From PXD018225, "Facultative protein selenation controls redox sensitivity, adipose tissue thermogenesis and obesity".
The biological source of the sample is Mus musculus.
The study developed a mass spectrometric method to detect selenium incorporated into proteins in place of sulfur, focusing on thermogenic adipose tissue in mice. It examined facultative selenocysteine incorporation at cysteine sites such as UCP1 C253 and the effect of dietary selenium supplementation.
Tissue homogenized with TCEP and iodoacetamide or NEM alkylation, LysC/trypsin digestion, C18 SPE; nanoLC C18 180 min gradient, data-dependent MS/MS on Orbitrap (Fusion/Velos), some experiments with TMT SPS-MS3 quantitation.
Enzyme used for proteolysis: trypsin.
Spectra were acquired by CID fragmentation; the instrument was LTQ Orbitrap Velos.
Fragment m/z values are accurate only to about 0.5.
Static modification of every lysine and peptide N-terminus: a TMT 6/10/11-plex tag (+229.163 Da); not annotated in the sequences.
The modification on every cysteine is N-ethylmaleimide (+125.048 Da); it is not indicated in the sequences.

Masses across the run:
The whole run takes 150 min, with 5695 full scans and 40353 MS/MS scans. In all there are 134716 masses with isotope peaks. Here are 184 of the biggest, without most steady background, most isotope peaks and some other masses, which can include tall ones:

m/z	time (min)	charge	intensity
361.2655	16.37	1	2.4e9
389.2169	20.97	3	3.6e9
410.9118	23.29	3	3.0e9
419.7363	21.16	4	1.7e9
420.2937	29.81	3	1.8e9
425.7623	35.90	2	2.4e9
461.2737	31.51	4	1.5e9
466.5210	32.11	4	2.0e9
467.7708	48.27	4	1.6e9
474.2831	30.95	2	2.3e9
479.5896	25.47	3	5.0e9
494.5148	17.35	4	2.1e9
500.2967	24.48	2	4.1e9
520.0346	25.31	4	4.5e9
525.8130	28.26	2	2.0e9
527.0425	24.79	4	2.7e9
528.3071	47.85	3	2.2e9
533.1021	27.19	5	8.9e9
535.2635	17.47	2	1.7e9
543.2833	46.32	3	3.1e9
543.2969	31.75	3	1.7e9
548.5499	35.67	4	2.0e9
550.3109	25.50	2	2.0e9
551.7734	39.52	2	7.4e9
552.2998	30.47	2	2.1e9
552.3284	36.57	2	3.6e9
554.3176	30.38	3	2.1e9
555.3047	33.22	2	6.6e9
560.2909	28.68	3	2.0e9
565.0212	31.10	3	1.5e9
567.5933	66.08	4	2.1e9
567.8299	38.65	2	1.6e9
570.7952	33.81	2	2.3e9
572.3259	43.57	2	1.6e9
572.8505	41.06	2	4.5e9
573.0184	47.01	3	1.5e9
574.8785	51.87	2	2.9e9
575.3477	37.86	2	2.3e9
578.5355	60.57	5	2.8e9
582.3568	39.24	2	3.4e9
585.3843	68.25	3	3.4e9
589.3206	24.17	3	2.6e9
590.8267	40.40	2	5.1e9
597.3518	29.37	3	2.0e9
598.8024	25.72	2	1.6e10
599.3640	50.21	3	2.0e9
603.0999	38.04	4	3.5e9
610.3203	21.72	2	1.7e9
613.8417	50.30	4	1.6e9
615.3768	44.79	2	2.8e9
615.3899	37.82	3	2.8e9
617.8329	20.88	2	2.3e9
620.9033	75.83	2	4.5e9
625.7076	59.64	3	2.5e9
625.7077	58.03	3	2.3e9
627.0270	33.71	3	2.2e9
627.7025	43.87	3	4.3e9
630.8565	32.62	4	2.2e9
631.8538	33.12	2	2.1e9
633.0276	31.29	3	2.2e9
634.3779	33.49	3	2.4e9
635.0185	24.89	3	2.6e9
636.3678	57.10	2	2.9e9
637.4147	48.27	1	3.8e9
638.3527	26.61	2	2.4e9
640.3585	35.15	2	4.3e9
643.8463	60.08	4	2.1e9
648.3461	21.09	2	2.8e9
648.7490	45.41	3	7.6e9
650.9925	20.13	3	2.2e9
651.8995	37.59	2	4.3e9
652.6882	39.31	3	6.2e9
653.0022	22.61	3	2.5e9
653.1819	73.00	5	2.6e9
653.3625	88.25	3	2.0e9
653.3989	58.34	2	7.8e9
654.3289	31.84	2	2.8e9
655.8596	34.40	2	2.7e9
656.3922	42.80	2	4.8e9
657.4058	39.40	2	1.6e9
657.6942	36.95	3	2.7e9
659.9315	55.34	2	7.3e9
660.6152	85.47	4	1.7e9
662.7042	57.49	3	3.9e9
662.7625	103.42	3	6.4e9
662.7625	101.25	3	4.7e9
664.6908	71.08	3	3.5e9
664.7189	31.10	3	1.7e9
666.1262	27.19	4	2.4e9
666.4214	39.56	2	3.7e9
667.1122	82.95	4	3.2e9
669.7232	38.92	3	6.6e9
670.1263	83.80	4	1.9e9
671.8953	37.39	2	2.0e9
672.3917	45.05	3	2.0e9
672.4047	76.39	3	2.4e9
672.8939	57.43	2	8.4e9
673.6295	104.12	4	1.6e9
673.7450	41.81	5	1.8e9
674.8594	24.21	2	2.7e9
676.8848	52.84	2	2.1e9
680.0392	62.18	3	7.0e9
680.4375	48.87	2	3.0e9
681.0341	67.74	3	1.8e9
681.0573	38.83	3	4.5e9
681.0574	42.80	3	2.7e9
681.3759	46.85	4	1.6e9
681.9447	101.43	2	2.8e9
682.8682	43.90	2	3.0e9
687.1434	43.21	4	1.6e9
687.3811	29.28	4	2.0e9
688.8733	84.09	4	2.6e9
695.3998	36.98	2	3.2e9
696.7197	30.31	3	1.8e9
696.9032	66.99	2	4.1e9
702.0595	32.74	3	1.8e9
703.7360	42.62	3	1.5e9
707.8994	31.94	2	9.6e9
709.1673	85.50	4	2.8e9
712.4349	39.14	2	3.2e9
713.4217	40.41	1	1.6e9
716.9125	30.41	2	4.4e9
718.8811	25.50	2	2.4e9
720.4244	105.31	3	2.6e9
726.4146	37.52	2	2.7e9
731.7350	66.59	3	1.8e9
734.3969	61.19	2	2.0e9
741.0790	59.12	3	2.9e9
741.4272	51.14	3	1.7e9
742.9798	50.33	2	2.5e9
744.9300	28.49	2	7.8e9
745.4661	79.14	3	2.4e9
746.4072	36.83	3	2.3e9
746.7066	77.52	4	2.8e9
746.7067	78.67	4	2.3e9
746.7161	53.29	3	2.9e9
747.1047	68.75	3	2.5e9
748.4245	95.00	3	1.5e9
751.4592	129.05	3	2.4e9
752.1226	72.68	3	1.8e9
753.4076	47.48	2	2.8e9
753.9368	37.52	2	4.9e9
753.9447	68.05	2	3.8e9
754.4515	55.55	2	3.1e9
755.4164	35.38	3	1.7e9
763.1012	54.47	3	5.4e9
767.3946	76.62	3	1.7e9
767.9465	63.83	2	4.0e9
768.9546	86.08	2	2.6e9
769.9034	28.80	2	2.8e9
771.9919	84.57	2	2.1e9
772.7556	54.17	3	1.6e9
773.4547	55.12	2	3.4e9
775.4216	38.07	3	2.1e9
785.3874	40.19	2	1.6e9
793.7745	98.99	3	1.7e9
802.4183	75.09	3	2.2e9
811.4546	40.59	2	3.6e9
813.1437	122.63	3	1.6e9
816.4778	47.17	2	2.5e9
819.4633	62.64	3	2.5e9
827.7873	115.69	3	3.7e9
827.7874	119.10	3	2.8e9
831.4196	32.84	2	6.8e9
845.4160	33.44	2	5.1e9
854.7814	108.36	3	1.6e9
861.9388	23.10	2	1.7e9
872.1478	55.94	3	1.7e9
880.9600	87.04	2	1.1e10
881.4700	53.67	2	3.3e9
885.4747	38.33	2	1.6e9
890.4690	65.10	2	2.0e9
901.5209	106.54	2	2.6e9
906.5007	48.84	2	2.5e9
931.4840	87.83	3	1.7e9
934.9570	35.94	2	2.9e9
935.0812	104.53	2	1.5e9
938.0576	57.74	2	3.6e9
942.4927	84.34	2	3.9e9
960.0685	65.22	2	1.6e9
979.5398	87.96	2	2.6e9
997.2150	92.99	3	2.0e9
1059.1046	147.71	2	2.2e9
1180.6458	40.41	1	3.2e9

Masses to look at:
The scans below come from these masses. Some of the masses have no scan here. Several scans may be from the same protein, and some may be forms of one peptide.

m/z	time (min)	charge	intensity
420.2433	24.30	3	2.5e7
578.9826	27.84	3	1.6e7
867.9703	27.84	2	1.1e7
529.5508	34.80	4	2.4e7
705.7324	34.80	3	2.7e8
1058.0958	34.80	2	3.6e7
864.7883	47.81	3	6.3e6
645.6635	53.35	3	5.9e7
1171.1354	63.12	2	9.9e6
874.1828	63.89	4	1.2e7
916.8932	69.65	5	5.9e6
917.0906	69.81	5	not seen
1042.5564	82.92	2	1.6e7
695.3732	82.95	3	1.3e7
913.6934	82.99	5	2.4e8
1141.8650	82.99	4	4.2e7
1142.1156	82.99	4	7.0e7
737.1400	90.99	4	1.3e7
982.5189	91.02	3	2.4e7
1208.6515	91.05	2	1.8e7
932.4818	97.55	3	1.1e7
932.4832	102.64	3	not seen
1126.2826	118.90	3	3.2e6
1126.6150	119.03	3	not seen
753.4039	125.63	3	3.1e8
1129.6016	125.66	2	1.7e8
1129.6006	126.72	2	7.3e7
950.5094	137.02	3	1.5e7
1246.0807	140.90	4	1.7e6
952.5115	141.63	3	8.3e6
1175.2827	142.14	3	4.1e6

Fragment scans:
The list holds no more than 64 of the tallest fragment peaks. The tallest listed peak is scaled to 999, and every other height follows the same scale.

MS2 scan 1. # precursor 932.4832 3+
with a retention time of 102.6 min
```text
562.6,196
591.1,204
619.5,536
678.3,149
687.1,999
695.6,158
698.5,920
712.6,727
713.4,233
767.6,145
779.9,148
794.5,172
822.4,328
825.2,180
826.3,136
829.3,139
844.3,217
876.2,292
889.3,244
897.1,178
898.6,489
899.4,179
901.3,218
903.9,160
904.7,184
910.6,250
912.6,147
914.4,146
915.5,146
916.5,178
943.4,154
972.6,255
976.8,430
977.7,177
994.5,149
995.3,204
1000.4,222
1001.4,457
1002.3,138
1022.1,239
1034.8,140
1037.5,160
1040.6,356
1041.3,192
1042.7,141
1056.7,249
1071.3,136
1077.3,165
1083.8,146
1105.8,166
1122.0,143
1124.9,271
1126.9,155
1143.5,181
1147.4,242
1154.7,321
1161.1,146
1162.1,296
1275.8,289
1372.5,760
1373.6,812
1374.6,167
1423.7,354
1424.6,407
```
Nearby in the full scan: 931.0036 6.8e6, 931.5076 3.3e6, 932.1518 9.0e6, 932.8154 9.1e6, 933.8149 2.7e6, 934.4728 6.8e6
Ions assigned: 844.3 y7, 943.4 y8 +V, 1000.4 y9 +G, 1147.4 y10 +F, 1372.5 y12 +PQ, 687.1 y12++, 779.9 y13++ +W, 901.3 y16++ +EGG, 1001.4 y18++ +TV, 822.4 y22+++, 794.5 b5, 994.5 b7 +TV, 619.5 b10++ +EGG, 1423.7 b11 +W, 712.6 b11++, 825.2 b13++ +PQ, 898.6 b14++ +F, 976.8 b16++ +GV, 1040.6 b18++ +GA, 1275.8 b21++ +EIC, 1373.6 y12 isotope
Top hit: TNHLVTVEGGWPQFGVGAEICAR (confident)

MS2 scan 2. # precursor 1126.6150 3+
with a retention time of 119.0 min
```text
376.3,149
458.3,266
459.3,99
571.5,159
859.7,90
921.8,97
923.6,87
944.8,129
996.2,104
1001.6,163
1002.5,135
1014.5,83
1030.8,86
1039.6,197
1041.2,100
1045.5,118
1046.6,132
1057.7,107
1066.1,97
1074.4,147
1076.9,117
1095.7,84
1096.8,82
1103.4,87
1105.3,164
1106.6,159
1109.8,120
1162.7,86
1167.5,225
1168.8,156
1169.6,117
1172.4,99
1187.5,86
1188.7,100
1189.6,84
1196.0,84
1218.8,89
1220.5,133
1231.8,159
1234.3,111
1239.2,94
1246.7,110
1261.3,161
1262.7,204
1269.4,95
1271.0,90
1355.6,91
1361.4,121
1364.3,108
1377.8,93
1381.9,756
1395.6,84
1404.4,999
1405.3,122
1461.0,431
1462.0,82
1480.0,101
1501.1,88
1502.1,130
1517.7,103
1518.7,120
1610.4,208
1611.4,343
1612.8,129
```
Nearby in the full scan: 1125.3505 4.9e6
Ions assigned: 376.3 y1 +K, 1045.5 y6, 1517.7 y8 +KD, 859.7 y10++ +SL, 996.2 y13++ +SAN[Deamidated], 1039.6 y14++ +S, 1262.7 y18++, 1404.4 y21++ +PSV, 1461.0 y22++ +I, 1518.7 y23++ +D, 458.3 b2 +ID, 571.5 b3 +I, 1001.6 b7, 1109.8 b17++, 1167.5 b18++ +D, 1231.8 b19++ +E, 1502.1 b23++, 1355.6 y20++ or b21++, 459.3 b2 isotope
Top hit: IDIPSVFIGESSAN[Deamidated]SLKDEFTYEK (fairly confident)

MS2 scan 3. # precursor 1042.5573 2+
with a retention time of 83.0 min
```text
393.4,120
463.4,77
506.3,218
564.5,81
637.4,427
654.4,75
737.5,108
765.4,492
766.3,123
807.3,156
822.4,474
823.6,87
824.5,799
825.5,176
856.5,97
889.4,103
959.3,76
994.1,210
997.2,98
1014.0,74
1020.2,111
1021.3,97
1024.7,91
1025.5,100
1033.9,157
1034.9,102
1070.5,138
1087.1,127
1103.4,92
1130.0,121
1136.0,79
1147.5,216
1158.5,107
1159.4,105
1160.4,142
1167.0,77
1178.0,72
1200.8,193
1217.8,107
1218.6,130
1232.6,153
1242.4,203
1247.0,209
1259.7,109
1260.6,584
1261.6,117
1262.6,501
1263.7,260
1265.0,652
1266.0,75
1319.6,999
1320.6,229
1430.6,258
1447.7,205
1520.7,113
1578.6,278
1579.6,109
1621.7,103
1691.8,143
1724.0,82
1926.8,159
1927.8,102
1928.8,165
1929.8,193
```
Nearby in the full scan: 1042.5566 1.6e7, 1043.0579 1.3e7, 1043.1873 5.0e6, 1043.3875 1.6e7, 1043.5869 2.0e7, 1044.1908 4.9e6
Ions assigned: 463.4 y2 +SK, 564.5 y3 +T, 824.5 y5 +PY, 1262.6 y8 +PCL, 1319.6 y9 +G, 1447.7 y10 +Q, 1578.6 y11 +M, 1691.8 y12 +L, 393.4 b1 +Y, 506.3 b2 +L, 637.4 b3 +M, 765.4 b4 +Q, 822.4 b5 +G, 1147.5 b7 +PC, 1260.6 b8 +L, 1520.7 b10 +PY, 1621.7 b11 +T, 1430.6 y10-NH3, 737.5 a4, 1232.6 a8, 766.3 b4 isotope, 823.6 b5 isotope, 825.5 y5 isotope, 1261.6 b8 isotope, 1263.7 y8 isotope, 1320.6 y9 isotope, 1579.6 y11 isotope
Top hit: YLMQGPCLPYTSK (confident)

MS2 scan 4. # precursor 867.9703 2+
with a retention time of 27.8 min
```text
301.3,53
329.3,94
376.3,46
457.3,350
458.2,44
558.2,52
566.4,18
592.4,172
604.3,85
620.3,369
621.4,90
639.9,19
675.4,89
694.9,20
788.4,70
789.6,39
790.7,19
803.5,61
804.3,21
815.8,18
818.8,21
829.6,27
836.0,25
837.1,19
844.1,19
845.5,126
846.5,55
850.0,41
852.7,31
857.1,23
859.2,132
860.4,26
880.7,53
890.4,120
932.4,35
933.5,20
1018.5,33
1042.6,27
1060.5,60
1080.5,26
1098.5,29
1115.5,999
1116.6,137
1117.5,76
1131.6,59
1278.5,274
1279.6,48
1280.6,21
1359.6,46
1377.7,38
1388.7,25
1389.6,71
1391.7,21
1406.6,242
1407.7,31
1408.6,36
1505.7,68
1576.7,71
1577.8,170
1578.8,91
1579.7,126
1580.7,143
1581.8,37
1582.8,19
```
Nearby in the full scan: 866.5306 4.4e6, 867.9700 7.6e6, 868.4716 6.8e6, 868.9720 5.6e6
Ions assigned: 376.3 y1 +K, 604.3 y2 +C, 675.4 y3 +A, 803.5 y4 +Q, 890.4 y5 +S, 1018.5 y6 +Q, 1115.5 y7 +P, 558.2 y7++, 1278.5 y8 +Y, 1406.6 y9 +Q, 329.3 b1 +V, 457.3 b2 +Q, 620.3 b3 +Y, 845.5 b5 +PQ, 932.4 b6 +S, 1060.5 b7 +Q, 1131.6 b8 +A, 1359.6 b9 +C, 1098.5 y7-NH3, 1388.7 y9-H2O, 1389.6 y9-NH3, 1042.6 b7-H2O, 301.3 a1, 592.4 a3, 859.2 prec-H2O++, 458.2 b2 isotope, 621.4 b3 isotope, 804.3 y4 isotope, 846.5 b5 isotope, 933.5 b6 isotope, 1116.6 y7 isotope, 1279.6 y8 isotope, 1407.7 y9 isotope
Top hit: VQYPQSQACK (confident)

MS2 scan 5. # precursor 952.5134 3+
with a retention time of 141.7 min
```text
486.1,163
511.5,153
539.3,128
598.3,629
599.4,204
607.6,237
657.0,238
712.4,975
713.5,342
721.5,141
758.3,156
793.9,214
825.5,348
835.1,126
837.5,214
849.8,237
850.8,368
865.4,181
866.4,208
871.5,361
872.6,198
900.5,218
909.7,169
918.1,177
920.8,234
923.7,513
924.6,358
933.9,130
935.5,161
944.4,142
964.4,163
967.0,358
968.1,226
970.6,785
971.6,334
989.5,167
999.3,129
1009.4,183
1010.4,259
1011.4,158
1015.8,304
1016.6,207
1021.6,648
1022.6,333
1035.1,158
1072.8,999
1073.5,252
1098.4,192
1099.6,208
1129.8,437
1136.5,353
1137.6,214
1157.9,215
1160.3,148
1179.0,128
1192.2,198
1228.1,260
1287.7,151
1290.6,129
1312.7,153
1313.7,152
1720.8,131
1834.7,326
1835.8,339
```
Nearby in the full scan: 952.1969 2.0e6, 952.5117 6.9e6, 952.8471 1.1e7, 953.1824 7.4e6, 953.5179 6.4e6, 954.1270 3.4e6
Ions assigned: 598.3 y5, 712.4 y6 +N, 825.5 y7 +L, 1021.6 y9 +PV, 511.5 y9++, 1136.5 y10 +D, 758.3 b5, 871.5 b6 +L, 970.6 b7 +V, 1312.7 b10 +QDV, 657.0 b10++, 721.5 b11++ +E, 918.1 b14++ +S[Formyl]YD, 1015.8 b16++ +PV, 1072.8 b17++ +L, 1129.8 b18++ +N, 599.4 y5 isotope, 713.5 y6 isotope, 872.6 b6 isotope, 971.6 b7 isotope, 1022.6 y9 isotope, 1137.6 y10 isotope, 1313.7 b10 isotope
Top hit: FGNPLLVQDVES[Formyl]YDPVLNPVLNR (fairly confident)

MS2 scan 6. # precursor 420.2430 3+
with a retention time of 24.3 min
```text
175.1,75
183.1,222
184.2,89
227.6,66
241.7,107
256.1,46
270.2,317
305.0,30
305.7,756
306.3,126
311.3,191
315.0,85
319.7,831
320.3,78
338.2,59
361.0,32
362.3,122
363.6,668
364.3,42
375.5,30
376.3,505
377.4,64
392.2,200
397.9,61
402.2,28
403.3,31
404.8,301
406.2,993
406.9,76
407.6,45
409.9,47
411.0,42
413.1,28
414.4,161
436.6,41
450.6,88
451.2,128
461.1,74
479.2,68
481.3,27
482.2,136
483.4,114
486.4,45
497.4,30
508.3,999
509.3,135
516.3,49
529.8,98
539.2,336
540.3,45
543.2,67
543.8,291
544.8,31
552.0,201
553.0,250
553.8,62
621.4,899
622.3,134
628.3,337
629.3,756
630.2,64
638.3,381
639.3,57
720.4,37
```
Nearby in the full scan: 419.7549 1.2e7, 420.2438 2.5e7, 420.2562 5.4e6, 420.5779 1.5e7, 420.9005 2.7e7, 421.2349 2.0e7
Ions assigned: 175.1 y1 +R, 539.2 y4 +VHQ, 270.2 y4++, 638.3 y5 +V, 319.7 y5++, 376.3 y6++ +L, 508.3 b2 +YD, 621.4 b3 +L, 720.4 b4 +V, 414.4 prec-H2O+++, 509.3 b2 isotope, 540.3 y4 isotope, 622.3 b3 isotope, 639.3 y5 isotope
Top hit: YDLVVHQR (fairly confident)

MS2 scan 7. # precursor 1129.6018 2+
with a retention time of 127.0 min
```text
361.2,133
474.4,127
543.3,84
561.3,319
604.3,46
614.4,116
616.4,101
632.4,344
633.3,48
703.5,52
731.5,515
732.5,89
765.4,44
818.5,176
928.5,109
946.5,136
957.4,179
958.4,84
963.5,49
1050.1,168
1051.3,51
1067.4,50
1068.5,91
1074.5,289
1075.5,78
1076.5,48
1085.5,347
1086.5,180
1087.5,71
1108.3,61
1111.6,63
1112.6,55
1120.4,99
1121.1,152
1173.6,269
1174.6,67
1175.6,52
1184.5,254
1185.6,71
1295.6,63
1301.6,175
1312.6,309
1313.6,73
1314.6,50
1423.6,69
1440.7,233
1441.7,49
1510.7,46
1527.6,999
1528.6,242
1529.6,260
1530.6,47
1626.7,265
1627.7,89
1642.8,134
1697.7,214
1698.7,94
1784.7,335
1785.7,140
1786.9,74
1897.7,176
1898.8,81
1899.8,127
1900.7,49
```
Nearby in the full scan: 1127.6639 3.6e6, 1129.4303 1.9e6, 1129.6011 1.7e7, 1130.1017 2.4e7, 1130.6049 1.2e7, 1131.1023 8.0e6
Ions assigned: 616.4 y5, 957.4 y7 +CI, 1085.5 y8 +Q, 1184.5 y9 +V, 1312.6 y10 +Q, 1440.7 y11 +Q, 1527.6 y12 +S, 1626.7 y13 +V, 1697.7 y14 +A, 1784.7 y15 +S, 361.2 b1 +M, 474.4 b2 +L, 561.3 b3 +S, 632.4 b4 +A, 731.5 b5 +V, 818.5 b6 +S, 946.5 b7 +Q, 1074.5 b8 +Q, 1173.6 b9 +V, 1301.6 b10 +Q, 1529.6 b11 +C, 1642.8 b12 +I, 1899.8 b14 +QE, 1067.4 y8-H2O, 1068.5 y8-NH3, 1295.6 y10-NH3, 1423.6 y11-NH3, 1510.7 y12-NH3, 614.4 b4-H2O, 928.5 b7-H2O, 604.3 a4, 703.5 a5, 543.3 b3-H2O or y8++, 1120.4 prec-H2O++, 633.3 b4 isotope, 732.5 b5 isotope, 958.4 y7 isotope, 1075.5 b8 isotope, 1086.5 y8 isotope, 1174.6 b9 isotope, 1185.6 y9 isotope, 1313.6 y10 isotope, 1441.7 y11 isotope, 1528.6 y12 isotope, 1530.6 b11 isotope, 1627.7 y13 isotope, 1698.7 y14 isotope, 1785.7 y15 isotope, 1900.7 b14 isotope
Top hit: MLSAVSQQVQCIQEALR (confident)

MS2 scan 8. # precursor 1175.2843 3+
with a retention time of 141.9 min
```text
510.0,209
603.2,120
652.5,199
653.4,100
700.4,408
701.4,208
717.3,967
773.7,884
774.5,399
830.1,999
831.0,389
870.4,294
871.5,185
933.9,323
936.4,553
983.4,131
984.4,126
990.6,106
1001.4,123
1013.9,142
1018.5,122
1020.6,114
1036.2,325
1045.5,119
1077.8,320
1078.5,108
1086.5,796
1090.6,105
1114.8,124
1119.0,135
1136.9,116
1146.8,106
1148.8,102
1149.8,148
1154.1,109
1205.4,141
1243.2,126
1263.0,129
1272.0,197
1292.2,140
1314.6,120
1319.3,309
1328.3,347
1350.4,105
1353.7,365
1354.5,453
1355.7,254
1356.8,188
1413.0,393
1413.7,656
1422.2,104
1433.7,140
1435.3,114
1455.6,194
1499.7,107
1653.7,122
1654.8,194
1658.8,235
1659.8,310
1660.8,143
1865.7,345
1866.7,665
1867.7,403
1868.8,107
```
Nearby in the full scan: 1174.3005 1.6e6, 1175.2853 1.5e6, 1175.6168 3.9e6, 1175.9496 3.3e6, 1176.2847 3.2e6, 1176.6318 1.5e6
Ions assigned: 603.2 y5, 700.4 y6 +P, 870.4 y8 +GL, 983.4 y9 +L, 1353.7 y12 +PSW, 1653.7 y15 +AQT, 1865.7 y17 +PD, 933.9 y17++, 1018.5 b6, 510.0 b6++, 652.5 b8++ +WV, 717.3 b9++ +E, 773.7 b10++ +L, 1658.8 b11 +L, 830.1 b11++, 936.4 b13++ +PD, 1086.5 b16++ +AQT, 1413.0 b22++, 1001.4 b6-NH3, 701.4 y6 isotope, 871.5 y8 isotope
Top hit: REEFVQWVELLPDAQTPSWLGLPNNAER (fairly confident)

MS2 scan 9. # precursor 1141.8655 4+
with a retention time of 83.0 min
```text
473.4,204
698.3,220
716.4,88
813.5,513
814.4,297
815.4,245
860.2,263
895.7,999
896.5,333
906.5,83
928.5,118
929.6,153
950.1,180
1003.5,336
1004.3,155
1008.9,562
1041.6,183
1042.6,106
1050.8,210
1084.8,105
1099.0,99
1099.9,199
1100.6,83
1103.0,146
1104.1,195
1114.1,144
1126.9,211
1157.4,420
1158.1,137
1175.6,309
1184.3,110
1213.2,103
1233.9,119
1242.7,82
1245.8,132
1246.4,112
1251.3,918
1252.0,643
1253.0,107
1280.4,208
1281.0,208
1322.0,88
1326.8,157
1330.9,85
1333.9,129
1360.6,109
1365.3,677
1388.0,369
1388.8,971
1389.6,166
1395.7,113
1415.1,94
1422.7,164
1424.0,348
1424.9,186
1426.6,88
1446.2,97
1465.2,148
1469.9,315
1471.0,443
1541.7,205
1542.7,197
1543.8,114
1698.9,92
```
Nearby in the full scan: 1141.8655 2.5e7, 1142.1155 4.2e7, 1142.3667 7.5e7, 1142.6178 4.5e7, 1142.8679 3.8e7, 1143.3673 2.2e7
Ions assigned: 473.4 y2 +PK, 813.5 y6, 895.7 y13++, 1003.5 y15++ +TD, 1184.3 y18++ +DMD, 1233.9 y19++ +V, 1333.9 y21++ +AE, 1008.9 y22+++ +K, 1213.2 y28+++, 928.5 b6, 1041.6 b7 +L, 1541.7 b12, 950.1 b13++ +K, 1099.9 b16++ +AEV, 1157.4 b17++ +D, 1280.4 b19++ +MD, 1330.9 b20++ +T, 1388.0 b21++ +D, 1424.0 b22++ +A, 716.4 y5 or b4, 1322.0 b31+++ or b20-H2O++, 814.4 y6 isotope, 1042.6 b7 isotope, 1542.7 b12 isotope
Top hit: AWTQVLLGQAEDKAEVDMDTDAPQVSHKPGGEPK (confident)

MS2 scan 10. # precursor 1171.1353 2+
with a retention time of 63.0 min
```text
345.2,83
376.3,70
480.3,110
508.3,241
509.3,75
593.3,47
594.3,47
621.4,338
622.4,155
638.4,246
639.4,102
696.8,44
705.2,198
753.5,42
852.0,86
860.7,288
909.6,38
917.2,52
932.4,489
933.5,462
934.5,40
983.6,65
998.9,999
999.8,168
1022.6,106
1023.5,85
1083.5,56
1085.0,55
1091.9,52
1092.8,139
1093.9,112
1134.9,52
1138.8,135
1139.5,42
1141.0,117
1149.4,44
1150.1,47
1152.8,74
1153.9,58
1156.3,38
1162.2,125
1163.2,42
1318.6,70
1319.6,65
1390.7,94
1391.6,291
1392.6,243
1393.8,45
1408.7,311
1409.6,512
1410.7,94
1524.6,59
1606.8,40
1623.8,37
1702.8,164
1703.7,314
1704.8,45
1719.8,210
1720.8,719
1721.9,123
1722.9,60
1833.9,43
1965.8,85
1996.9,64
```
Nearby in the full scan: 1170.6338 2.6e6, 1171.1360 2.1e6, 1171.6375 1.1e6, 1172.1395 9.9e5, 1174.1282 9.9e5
Ions assigned: 376.3 y1 +K, 638.4 y3 +YV, 753.5 y4 +D, 909.6 y5 +R, 1022.6 y6 +L, 1408.7 y9 +QEE, 705.2 y9++, 1719.8 y12 +PVD, 860.7 y12++, 917.2 y13++ +I, 998.9 y14++ +Y, 345.2 b1 +D, 508.3 b2 +Y, 621.4 b3 +I, 932.4 b6 +PVD, 1318.6 b9 +QEE, 1702.8 b12 +LRD, 1390.7 y9-H2O, 1391.6 y9-NH3, 480.3 a2, 593.3 a3, 509.3 b2 isotope, 622.4 b3 isotope, 639.4 y3 isotope, 1023.5 y6 isotope, 1319.6 b9 isotope, 1392.6 y9-NH3 isotope
Top hit: DYIPVDQEELRDYVK with an M+1 precursor (fairly confident) / DYIPVDQ[Deamidated]EELRDYVK (doubtful)

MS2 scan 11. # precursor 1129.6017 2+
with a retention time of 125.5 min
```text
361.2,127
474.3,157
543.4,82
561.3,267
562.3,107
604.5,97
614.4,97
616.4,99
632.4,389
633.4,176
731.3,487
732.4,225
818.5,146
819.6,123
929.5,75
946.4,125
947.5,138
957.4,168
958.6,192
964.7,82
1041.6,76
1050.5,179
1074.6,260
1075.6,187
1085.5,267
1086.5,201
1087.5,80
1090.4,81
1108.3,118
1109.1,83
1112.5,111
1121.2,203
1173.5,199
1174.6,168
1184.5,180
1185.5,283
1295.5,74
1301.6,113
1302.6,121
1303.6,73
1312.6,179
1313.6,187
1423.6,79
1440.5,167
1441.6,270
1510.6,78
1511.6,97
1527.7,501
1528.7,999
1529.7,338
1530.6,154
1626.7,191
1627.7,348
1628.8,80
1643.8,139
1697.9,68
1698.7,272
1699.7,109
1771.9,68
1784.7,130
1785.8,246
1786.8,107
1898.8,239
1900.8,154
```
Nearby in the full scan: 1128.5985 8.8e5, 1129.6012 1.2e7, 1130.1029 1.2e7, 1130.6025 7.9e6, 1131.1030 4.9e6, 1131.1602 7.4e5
The same precursor as scan 7, but 2 min earlier. The peaks in common include that scan's y8, y9, y10, y11, y12, y13, y14 and y15.
Ions assigned: 616.4 y5, 957.4 y7 +CI, 1085.5 y8 +Q, 543.4 y8++, 1184.5 y9 +V, 1312.6 y10 +Q, 1440.5 y11 +Q, 1527.7 y12 +S, 1626.7 y13 +V, 1697.9 y14 +A, 1784.7 y15 +S, 361.2 b1 +M, 474.3 b2 +L, 561.3 b3 +S, 632.4 b4 +A, 731.3 b5 +V, 818.5 b6 +S, 946.4 b7 +Q, 1074.6 b8 +Q, 1173.5 b9 +V, 1301.6 b10 +Q, 1295.5 y10-NH3, 1423.6 y11-NH3, 1510.6 y12-NH3, 929.5 b7-NH3, 562.3 b3 isotope, 633.4 b4 isotope, 732.4 b5 isotope, 1075.6 b8 isotope, 1086.5 y8 isotope, 1174.6 b9 isotope
Top hit: MLSAVSQQVQCIQEALR (confident)

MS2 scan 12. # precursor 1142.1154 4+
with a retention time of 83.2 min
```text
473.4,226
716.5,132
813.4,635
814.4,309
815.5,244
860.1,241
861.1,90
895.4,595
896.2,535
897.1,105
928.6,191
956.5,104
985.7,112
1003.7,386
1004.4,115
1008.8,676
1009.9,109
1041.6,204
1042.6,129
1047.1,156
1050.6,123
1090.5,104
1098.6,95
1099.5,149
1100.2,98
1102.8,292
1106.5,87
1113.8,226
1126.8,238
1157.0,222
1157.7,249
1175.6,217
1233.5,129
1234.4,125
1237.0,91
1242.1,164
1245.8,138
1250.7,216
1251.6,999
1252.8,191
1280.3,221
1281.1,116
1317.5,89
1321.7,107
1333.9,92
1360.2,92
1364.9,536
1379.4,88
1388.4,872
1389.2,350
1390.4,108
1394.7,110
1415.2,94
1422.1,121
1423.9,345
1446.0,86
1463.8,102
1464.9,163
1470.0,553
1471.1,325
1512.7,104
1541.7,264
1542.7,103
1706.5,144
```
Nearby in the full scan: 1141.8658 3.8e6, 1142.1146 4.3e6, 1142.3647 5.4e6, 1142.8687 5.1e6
Ions assigned: 473.4 y2 +PK, 813.4 y6, 1394.7 y9 +SHK, 895.4 y13++, 1003.7 y15++ +TD, 1126.8 y17++ +MD, 1233.5 y19++ +VD, 1333.9 y21++ +AE, 1512.7 y22++ +K, 1008.8 y22+++, 1047.1 y23+++ +D, 1113.8 y25+++ +AE, 1360.2 y32+++, 928.6 b6, 1041.6 b7 +L, 1098.6 b8 +G, 1541.7 b12, 985.7 b14++ +KA, 1099.5 b16++ +EV, 1157.0 b17++ +D, 1280.3 b19++ +MD, 1388.4 b21++ +TD, 1423.9 b22++ +A, 1251.6 b28+++, 1364.9 b32+++, 716.5 y5 or b4, 860.1 y12++ or y20-H2O+++, 1321.7 b20-H2O++ or b31+++, 814.4 y6 isotope, 1042.6 b7 isotope, 1542.7 b12 isotope
Top hit: AWTQVLLGQAEDKAEVDMDTDAPQVSHKPGGEPK with an M+1 precursor (confident)

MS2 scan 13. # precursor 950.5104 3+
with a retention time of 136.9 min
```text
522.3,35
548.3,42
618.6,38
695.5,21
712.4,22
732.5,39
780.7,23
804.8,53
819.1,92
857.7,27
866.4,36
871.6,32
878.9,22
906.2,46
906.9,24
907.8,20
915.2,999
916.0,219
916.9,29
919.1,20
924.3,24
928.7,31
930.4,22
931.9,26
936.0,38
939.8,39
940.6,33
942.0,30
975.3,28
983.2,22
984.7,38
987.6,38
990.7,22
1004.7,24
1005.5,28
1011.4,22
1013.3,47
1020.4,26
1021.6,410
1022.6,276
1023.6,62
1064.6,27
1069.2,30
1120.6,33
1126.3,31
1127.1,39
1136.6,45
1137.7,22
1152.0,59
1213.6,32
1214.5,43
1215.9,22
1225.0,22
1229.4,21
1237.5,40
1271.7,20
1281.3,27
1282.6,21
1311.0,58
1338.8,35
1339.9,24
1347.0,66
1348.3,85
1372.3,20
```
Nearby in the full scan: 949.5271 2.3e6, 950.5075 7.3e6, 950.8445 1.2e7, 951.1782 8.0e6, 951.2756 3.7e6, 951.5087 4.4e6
Ions assigned: nothing assigned
Top hit: no peptide assigned

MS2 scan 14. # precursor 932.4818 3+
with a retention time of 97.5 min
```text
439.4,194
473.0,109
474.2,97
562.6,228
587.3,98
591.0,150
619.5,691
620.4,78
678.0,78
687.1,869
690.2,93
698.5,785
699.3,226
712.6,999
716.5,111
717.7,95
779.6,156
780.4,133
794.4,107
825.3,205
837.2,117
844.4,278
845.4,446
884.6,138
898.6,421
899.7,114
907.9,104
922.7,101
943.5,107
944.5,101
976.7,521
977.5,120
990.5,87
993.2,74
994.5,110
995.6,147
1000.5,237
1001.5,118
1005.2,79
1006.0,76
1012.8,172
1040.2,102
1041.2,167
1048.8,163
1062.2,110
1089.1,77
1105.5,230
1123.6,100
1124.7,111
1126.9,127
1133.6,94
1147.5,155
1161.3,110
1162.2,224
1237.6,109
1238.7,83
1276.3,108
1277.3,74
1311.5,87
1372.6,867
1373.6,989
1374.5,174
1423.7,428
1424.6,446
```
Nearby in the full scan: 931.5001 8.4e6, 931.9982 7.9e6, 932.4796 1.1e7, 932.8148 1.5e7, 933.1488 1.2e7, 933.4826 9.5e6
The same precursor as scan 1, but 5 min earlier. The peaks in common include that scan's b14++, b16++, y7, y8, y9, y10, y12 and y12++.
Ions assigned: 474.2 y3 +CAR, 587.3 y4 +I, 844.4 y7 +GAE, 943.5 y8 +V, 1000.5 y9 +G, 1147.5 y10 +F, 1372.6 y12 +PQ, 687.1 y12++, 794.4 b5, 994.5 b7 +TV, 1123.6 b8 +E, 591.0 b9++ +G, 1237.6 b10 +G, 619.5 b10++, 1423.7 b11 +W, 712.6 b11++, 898.6 b14++ +PQF, 976.7 b16++ +GV, 1005.2 b17++ +G, 699.3 y5-NH3, 678.0 y12-H2O++, 1105.5 b8-H2O or b19++, 1238.7 b10 isotope, 1424.6 b11 isotope
Top hit: TNHLVTVEGGWPQFGVGAEICAR (confident)

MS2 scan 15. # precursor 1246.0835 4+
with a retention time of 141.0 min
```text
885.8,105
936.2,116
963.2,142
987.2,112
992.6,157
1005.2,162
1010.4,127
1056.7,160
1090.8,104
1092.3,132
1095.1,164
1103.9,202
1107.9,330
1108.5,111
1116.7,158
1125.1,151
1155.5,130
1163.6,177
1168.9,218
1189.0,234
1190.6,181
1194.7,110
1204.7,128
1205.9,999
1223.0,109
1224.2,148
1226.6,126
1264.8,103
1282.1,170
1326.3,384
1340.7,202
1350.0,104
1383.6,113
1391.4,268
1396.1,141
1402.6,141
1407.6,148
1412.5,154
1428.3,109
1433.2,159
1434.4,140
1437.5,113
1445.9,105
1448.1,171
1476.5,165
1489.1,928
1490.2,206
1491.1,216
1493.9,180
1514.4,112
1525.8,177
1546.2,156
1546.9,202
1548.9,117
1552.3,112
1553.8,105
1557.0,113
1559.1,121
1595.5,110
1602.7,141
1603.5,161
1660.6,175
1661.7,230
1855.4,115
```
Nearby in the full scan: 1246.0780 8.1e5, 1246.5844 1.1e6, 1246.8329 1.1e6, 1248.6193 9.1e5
Ions assigned: nothing assigned
Top hit: unassigned

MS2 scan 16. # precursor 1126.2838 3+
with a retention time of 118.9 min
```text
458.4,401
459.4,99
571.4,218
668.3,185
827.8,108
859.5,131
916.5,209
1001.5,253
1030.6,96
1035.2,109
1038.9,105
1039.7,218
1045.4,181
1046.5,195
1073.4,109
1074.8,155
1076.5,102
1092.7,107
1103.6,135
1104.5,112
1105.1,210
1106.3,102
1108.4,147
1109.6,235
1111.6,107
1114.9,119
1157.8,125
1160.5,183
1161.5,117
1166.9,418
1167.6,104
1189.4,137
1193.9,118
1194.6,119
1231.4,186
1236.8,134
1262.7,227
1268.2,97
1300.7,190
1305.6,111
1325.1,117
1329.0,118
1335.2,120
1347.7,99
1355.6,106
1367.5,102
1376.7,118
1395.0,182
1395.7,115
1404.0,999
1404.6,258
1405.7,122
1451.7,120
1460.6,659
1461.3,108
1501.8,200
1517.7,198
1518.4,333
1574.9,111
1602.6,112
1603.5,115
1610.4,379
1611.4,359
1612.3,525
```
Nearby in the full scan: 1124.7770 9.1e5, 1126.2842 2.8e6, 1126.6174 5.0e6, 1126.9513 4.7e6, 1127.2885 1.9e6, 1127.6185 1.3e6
Against scan 2, this peptide measures about 0.99 Da lighter. Shared peaks include scan 2's b3, b7, b17++, b19++, y6, y10++, y21++ and y22++.
Ions assigned: 1045.4 y6, 1160.5 y7 +D, 859.5 y10++ +SLK, 1038.9 y14++, 1103.6 y15++ +E, 1404.0 y21++, 1460.6 y22++ +I, 458.4 b2 +ID, 571.4 b3 +I, 1001.5 b7, 1300.7 b10 +IGE, 1109.6 b17++, 1166.9 b18++ +D, 1231.4 b19++ +E, 1157.8 b18-H2O++, 668.3 y3 or b4, 916.5 y5 or y11++, 1355.6 y20++ or b21++, 1517.7 y8 or y23++, 459.4 b2 isotope, 1161.5 y7 isotope
Top hit: IDIPSVFIGESSANSLKDEFTYEK (confident)

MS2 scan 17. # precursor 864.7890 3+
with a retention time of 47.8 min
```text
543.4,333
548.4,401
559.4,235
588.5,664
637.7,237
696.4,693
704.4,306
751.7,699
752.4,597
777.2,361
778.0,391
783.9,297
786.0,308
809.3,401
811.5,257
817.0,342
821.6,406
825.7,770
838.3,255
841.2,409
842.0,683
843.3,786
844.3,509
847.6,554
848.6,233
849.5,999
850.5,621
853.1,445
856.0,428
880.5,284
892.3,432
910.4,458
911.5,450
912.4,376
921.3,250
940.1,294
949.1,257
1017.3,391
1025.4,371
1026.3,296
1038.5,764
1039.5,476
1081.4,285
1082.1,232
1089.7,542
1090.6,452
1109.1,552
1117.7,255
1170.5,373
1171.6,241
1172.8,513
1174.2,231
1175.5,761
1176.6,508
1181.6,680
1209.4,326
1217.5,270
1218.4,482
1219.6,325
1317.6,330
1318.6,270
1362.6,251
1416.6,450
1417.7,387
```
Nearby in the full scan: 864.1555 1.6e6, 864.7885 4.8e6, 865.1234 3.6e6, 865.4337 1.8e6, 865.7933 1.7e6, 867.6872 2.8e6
Ions assigned: 559.4 y5, 696.4 y6 +H, 809.3 y7 +L, 910.4 y8 +T, 1038.5 y9 +Q, 588.5 y10++ +H, 637.7 y11++ +V, 1025.4 y17++, 1117.7 y19++ +AI, 778.0 b11++, 842.0 b12++ +Q, 892.3 b13++ +T, 949.1 b14++ +L, 1081.4 b16++ +HQ, 1174.2 b18++ +AN, 940.1 b14-H2O++, 1039.5 y9 isotope
Top hit: EAIVN[Deamidated]SCVFVHQTLHQANAR (tentative) / EAIVNSCVFVHQTLHQANAR with an M+1 precursor (doubtful)

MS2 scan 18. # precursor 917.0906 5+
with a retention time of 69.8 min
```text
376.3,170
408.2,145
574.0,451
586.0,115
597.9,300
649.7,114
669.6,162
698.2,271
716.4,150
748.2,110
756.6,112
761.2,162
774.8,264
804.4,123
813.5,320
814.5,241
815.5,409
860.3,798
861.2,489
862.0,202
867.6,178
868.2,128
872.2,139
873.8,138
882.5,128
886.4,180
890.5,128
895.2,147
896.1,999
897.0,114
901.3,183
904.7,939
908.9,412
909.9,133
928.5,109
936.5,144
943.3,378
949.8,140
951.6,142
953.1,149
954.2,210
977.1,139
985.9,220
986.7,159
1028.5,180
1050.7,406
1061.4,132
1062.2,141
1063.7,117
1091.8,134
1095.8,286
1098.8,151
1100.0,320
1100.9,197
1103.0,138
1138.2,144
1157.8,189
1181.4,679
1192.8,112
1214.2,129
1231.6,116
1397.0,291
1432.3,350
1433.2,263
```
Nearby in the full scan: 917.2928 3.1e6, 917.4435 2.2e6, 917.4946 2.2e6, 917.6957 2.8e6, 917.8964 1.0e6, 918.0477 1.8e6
Relative to scan 9, the neutral mass is about 16.98 Da heavier. Recurring here: scan 9's b6, b16++, b17++ and y6. Shifted by that mass, divided by the ion's charge: scan 9's b22++ to 1432.3.
Ions assigned: 376.3 y1 +K, 813.5 y6, 586.0 y7++ +K, 860.3 y12++, 953.1 y14++ +DA, 1061.4 y16++ +DT, 815.5 b5, 928.5 b6 +L, 1098.8 b8 +LG, 1050.7 b15++, 1100.0 b16++ +V, 1157.8 b17++ +D, 1231.6 b18++ +M[Oxidation], 1397.0 b21++ +DTD, 1432.3 b22++ +A, 1138.2 b27+++, 716.4 y5 or b4
Top hit: AWTQVLLGQ[Deamidated]AEDKAEVDM[Oxidation]DTDAPQVSHKPGGEPK (fairly confident)

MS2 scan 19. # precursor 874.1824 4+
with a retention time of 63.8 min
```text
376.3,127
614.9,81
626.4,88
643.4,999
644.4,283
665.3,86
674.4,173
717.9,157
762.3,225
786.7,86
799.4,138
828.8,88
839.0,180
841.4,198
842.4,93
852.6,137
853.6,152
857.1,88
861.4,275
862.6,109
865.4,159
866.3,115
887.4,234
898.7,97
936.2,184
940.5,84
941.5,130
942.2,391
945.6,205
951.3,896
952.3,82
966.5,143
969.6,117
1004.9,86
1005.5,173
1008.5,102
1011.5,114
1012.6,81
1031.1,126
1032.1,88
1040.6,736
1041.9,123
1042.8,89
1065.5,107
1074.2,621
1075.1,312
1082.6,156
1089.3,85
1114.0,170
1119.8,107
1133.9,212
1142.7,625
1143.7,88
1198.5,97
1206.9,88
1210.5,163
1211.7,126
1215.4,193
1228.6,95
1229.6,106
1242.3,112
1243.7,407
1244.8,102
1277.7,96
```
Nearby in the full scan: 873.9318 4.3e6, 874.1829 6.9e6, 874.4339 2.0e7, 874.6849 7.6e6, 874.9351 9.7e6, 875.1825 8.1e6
Ions assigned: 376.3 y1 +K, 643.4 y4 +PGL, 1008.5 y6 +HC, 1065.5 y7 +G, 1228.6 y8 +Y, 614.9 y8++, 1074.2 y15++, 1142.7 y16++ +H, 762.3 y16+++, 1242.3 y18++ +AQ, 1277.7 y19++ +A, 626.4 b5, 841.4 b8 +SAG, 940.5 b9 +V, 1011.5 b10 +A, 1082.6 b11 +A, 674.4 b13++ +QH, 717.9 b14++ +S, 969.6 b17++ +QCF, 1004.9 b18++ +A, 1040.6 b19++ +A, 1215.4 b21++ +WY, 1243.7 b22++ +G, 951.3 b24+++ +HC, 1210.5 b12 or y8-H2O, 644.4 y4 isotope, 842.4 b8 isotope, 1012.6 b10 isotope
Top hit: GPNGASAGVAAQHSQCFAAWYGHCPGLK (confident)

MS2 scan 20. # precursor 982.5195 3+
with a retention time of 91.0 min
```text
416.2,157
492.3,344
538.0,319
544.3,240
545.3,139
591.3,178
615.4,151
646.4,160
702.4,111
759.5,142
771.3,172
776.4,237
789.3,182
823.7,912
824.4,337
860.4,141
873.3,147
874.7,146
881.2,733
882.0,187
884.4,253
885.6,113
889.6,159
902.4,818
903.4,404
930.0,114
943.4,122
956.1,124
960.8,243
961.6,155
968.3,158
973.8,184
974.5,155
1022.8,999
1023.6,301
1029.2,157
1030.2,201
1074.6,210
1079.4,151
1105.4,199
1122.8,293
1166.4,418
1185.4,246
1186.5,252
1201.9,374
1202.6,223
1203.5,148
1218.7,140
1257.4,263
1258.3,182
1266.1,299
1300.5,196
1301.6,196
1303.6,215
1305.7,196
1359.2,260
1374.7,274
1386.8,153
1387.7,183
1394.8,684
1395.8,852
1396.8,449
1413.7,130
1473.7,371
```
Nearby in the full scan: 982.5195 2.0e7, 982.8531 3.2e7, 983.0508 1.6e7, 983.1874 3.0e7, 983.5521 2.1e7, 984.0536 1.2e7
Ions assigned: 776.4 y4, 889.6 y5 +I, 960.8 y6 +A, 1074.6 y7 +N, 538.0 y7++, 823.7 y11++, 881.2 y12++ +D, 973.8 y14++ +AD, 1022.8 y15++ +P, 1079.4 y16++ +L, 1122.8 y17++ +S, 1166.4 y18++ +S, 1201.9 y19++ +A, 1266.1 y20++ +Q, 416.2 b1 +W, 544.3 b2 +Q, 615.4 b3 +A, 702.4 b4 +S, 789.3 b5 +S, 902.4 b6 +L, 1185.4 b9 +PAD, 1300.5 b10 +D, 1413.7 b11 +L, 1029.2 b16++, 759.5 y4-NH3, 771.3 b5-H2O, 884.4 b6-H2O, 885.6 b6-H2O isotope, 903.4 b6 isotope, 961.6 y6 isotope, 1301.6 b10 isotope
Top hit: WQASSLPADDLCTENAIMLKR (confident)

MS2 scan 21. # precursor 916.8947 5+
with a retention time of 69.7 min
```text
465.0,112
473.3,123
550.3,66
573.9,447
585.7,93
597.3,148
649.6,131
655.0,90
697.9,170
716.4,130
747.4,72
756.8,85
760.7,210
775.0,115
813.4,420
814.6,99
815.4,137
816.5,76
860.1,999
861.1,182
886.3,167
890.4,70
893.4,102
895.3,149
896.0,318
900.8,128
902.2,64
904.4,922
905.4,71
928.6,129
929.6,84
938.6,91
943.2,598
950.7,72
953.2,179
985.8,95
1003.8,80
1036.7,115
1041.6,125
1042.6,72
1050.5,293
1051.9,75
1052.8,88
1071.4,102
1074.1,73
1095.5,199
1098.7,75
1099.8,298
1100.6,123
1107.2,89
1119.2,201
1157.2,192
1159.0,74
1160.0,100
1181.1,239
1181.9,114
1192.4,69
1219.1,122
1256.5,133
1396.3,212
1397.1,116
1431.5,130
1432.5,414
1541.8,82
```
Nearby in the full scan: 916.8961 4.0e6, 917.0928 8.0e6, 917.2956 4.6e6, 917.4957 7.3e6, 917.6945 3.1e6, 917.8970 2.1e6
Compared with scan 18, the neutral mass is about 0.98 Da lighter. Shared peaks include that scan's b5, b6, b8, b16++, y6, y12++ and y14++.
Ions assigned: 473.3 y2 +PK, 813.4 y6, 697.9 y9++ +SHK, 747.4 y10++ +V, 860.1 y12++ +PQ, 896.0 y13++ +A, 953.2 y14++ +D, 1003.8 y15++ +T, 756.8 y17+++ +M[Oxidation]D, 1192.4 y18++ +D, 1095.5 y24+++, 1119.2 y25+++ +A, 815.4 b5, 928.6 b6 +L, 1041.6 b7 +L, 1098.7 b8 +G, 1541.8 b12, 985.8 b14++ +KA, 1099.8 b16++ +EV, 1157.2 b17++ +D, 1396.3 b21++, 716.4 y5 or b4, 816.5 b5 isotope, 929.6 b6 isotope, 1042.6 b7 isotope
Top hit: AWTQVLLGQAEDKAEVDM[Oxidation]DTDAPQVSHKPGGEPK (confident)

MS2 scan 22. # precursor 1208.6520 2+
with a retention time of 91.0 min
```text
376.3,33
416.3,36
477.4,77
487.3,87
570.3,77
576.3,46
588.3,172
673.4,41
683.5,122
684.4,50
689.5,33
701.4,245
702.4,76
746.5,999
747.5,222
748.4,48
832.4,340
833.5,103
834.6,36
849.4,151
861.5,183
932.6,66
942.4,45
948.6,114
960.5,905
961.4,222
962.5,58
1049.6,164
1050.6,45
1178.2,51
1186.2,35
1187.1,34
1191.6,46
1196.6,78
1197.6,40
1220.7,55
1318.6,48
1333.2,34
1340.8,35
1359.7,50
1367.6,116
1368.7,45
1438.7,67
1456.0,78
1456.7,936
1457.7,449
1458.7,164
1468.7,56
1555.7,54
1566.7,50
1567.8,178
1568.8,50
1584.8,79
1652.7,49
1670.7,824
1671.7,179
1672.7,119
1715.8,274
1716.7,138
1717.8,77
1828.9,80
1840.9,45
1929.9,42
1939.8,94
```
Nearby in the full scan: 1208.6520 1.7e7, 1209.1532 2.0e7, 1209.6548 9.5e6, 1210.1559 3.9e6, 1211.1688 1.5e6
Ions assigned: 376.3 y1 +K, 477.4 y2 +T, 576.3 y3 +V, 689.5 y4 +L, 746.5 y5 +G, 861.5 y6 +N[Deamidated], 948.6 y7 +S, 1049.6 y8 +T, 1196.6 y9 +F, 1359.7 y10 +Y, 1456.7 y11 +P, 1584.8 y12 +Q, 1715.8 y13 +M, 1828.9 y14 +I, 1929.9 y15 +T, 416.3 b2 +DA, 487.3 b3 +A, 588.3 b4 +T, 701.4 b5 +I, 832.4 b6 +M, 960.5 b7 +Q, 1220.7 b9 +PY, 1367.6 b10 +F, 1468.7 b11 +T, 1555.7 b12 +S, 1670.7 b13 +N[Deamidated], 1840.9 b15 +GL, 1939.8 b16 +V, 1438.7 y11-H2O, 1566.7 y12-H2O, 1567.8 y12-NH3, 849.4 y13-H2O++, 570.3 b4-H2O, 683.5 b5-H2O, 942.4 b7-H2O, 1652.7 b13-H2O, 673.4 a5, 932.6 a7, 684.4 b5-H2O isotope, 702.4 b5 isotope, 747.5 y5 isotope, 833.5 b6 isotope, 961.4 b7 isotope, 1050.6 y8 isotope, 1197.6 y9 isotope, 1368.7 b10 isotope, 1457.7 y11 isotope, 1568.8 y12-NH3 isotope, 1671.7 b13 isotope, 1716.7 y13 isotope
Top hit: DAATIMQPYFTSN[Deamidated]GLVTK (confident)

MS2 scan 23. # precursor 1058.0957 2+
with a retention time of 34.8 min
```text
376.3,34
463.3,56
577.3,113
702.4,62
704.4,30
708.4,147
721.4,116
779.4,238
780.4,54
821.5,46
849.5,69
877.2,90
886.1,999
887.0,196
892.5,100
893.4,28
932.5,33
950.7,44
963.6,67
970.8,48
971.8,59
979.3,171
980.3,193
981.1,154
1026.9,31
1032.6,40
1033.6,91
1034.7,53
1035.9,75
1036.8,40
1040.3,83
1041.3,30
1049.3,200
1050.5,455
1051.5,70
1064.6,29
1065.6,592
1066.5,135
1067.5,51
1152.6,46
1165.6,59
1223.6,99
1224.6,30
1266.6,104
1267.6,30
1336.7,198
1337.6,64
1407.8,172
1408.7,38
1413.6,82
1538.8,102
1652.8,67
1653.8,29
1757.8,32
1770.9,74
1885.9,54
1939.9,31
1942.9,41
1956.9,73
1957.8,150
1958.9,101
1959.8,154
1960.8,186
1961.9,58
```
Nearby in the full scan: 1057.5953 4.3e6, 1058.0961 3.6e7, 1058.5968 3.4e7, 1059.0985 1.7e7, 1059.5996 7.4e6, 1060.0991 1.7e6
Ions assigned: 376.3 y1 +K, 463.3 y2 +S, 577.3 y3 +N, 708.4 y4 +M, 779.4 y5 +A, 892.5 y6 +I, 963.6 y7 +A, 1050.5 y8 +S, 1165.6 y9 +D, 1266.6 y10 +T, 1413.6 y11 +F, 1770.9 y12 +K, 886.1 y12++, 702.4 b2 +DK, 849.5 b3 +F, 950.7 b4 +T, 1065.6 b5 +D, 1152.6 b6 +S, 1223.6 b7 +A, 1336.7 b8 +I, 1407.8 b9 +A, 704.4 b9++, 1538.8 b10 +M, 1652.8 b11 +N, 1032.6 y8-H2O, 877.2 y12-H2O++, 932.5 b4-H2O, 821.5 a3, 1049.3 prec-H2O++, 780.4 y5 isotope, 893.4 y6 isotope, 1051.5 y8 isotope, 1066.5 b5 isotope, 1224.6 b7 isotope, 1267.6 y10 isotope, 1337.6 b8 isotope, 1408.7 b9 isotope, 1653.8 b11 isotope
Top hit: DKFTDSAIAMNSK (confident)

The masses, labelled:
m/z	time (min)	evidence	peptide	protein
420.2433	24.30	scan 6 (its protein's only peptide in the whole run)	YDLVVHQR	Znf672 (rests on one peptide)
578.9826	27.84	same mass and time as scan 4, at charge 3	VQYPQSQACK	Dync1h1
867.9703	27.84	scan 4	VQYPQSQACK	Dync1h1
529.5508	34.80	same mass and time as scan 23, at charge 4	DKFTDSAIAMNSK	Atxn2l
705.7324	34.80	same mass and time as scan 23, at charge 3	DKFTDSAIAMNSK	Atxn2l
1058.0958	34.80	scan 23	DKFTDSAIAMNSK	Atxn2l
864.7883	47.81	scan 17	EAIVN[Deamidated]SCVFVHQTLHQANAR (uncertain)	Dync1h1
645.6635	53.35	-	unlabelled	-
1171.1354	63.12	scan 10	DYIPVDQEELRDYVK with an M+1 precursor	Dync1h1
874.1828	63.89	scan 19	GPNGASAGVAAQHSQCFAAWYGHCPGLK	Pdhb
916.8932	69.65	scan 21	AWTQVLLGQAEDKAEVDM[Oxidation]DTDAPQVSHKPGGEPK	Dync1h1
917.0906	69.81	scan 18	AWTQVLLGQ[Deamidated]AEDKAEVDM[Oxidation]DTDAPQVSHKPGGEPK	Dync1h1
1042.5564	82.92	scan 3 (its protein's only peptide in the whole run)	YLMQGPCLPYTSK	Dym (rests on one peptide)
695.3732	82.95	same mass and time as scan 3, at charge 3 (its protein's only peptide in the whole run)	YLMQGPCLPYTSK	Dym (rests on one peptide)
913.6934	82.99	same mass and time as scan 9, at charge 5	AWTQVLLGQAEDKAEVDMDTDAPQVSHKPGGEPK	Dync1h1
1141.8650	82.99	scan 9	AWTQVLLGQAEDKAEVDMDTDAPQVSHKPGGEPK	Dync1h1
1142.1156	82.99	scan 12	AWTQVLLGQAEDKAEVDMDTDAPQVSHKPGGEPK with an M+1 precursor	Dync1h1
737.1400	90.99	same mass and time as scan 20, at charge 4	WQASSLPADDLCTENAIMLKR	Dync1h1
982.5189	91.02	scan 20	WQASSLPADDLCTENAIMLKR	Dync1h1
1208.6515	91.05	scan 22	DAATIMQPYFTSN[Deamidated]GLVTK	Dync1h1
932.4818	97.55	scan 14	TNHLVTVEGGWPQFGVGAEICAR	Pdhb
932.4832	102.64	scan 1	TNHLVTVEGGWPQFGVGAEICAR	Pdhb
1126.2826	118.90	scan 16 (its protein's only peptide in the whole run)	IDIPSVFIGESSANSLKDEFTYEK	Rnf13 (rests on one peptide)
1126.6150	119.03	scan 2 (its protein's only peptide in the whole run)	IDIPSVFIGESSAN[Deamidated]SLKDEFTYEK	Rnf13 (rests on one peptide)
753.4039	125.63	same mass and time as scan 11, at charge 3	MLSAVSQQVQCIQEALR	Dync1h1
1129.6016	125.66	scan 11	MLSAVSQQVQCIQEALR	Dync1h1
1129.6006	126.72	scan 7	MLSAVSQQVQCIQEALR	Dync1h1
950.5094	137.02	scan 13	unlabelled	-
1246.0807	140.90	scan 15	unlabelled	-
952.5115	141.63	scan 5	FGNPLLVQDVES[Formyl]YDPVLNPVLNR	Dync1h1
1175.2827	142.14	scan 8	REEFVQWVELLPDAQTPSWLGLPNNAER	Dync1h1

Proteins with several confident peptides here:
- Scans 1, 14 and 19: 2 peptides of Pyruvate dehydrogenase E1 component subunit beta, mitochondrial (Pdhb, Q9D051). These scans cover residues 146-173 and 286-308 of its 359 residues.
- Scans 4, 5, 7, 8, 9, 10, 11, 12, 17, 18, 20, 21 and 22: 9 peptides of Cytoplasmic dynein 1 heavy chain 1 (Dync1h1, Q9JHU4). These scans cover residues 623-632, 919-952, 1965-1981, 2416-2433, 2878-2892, 3139-3158, 3560-3580, 3627-3649 and 4300-4327 of its 4644 residues.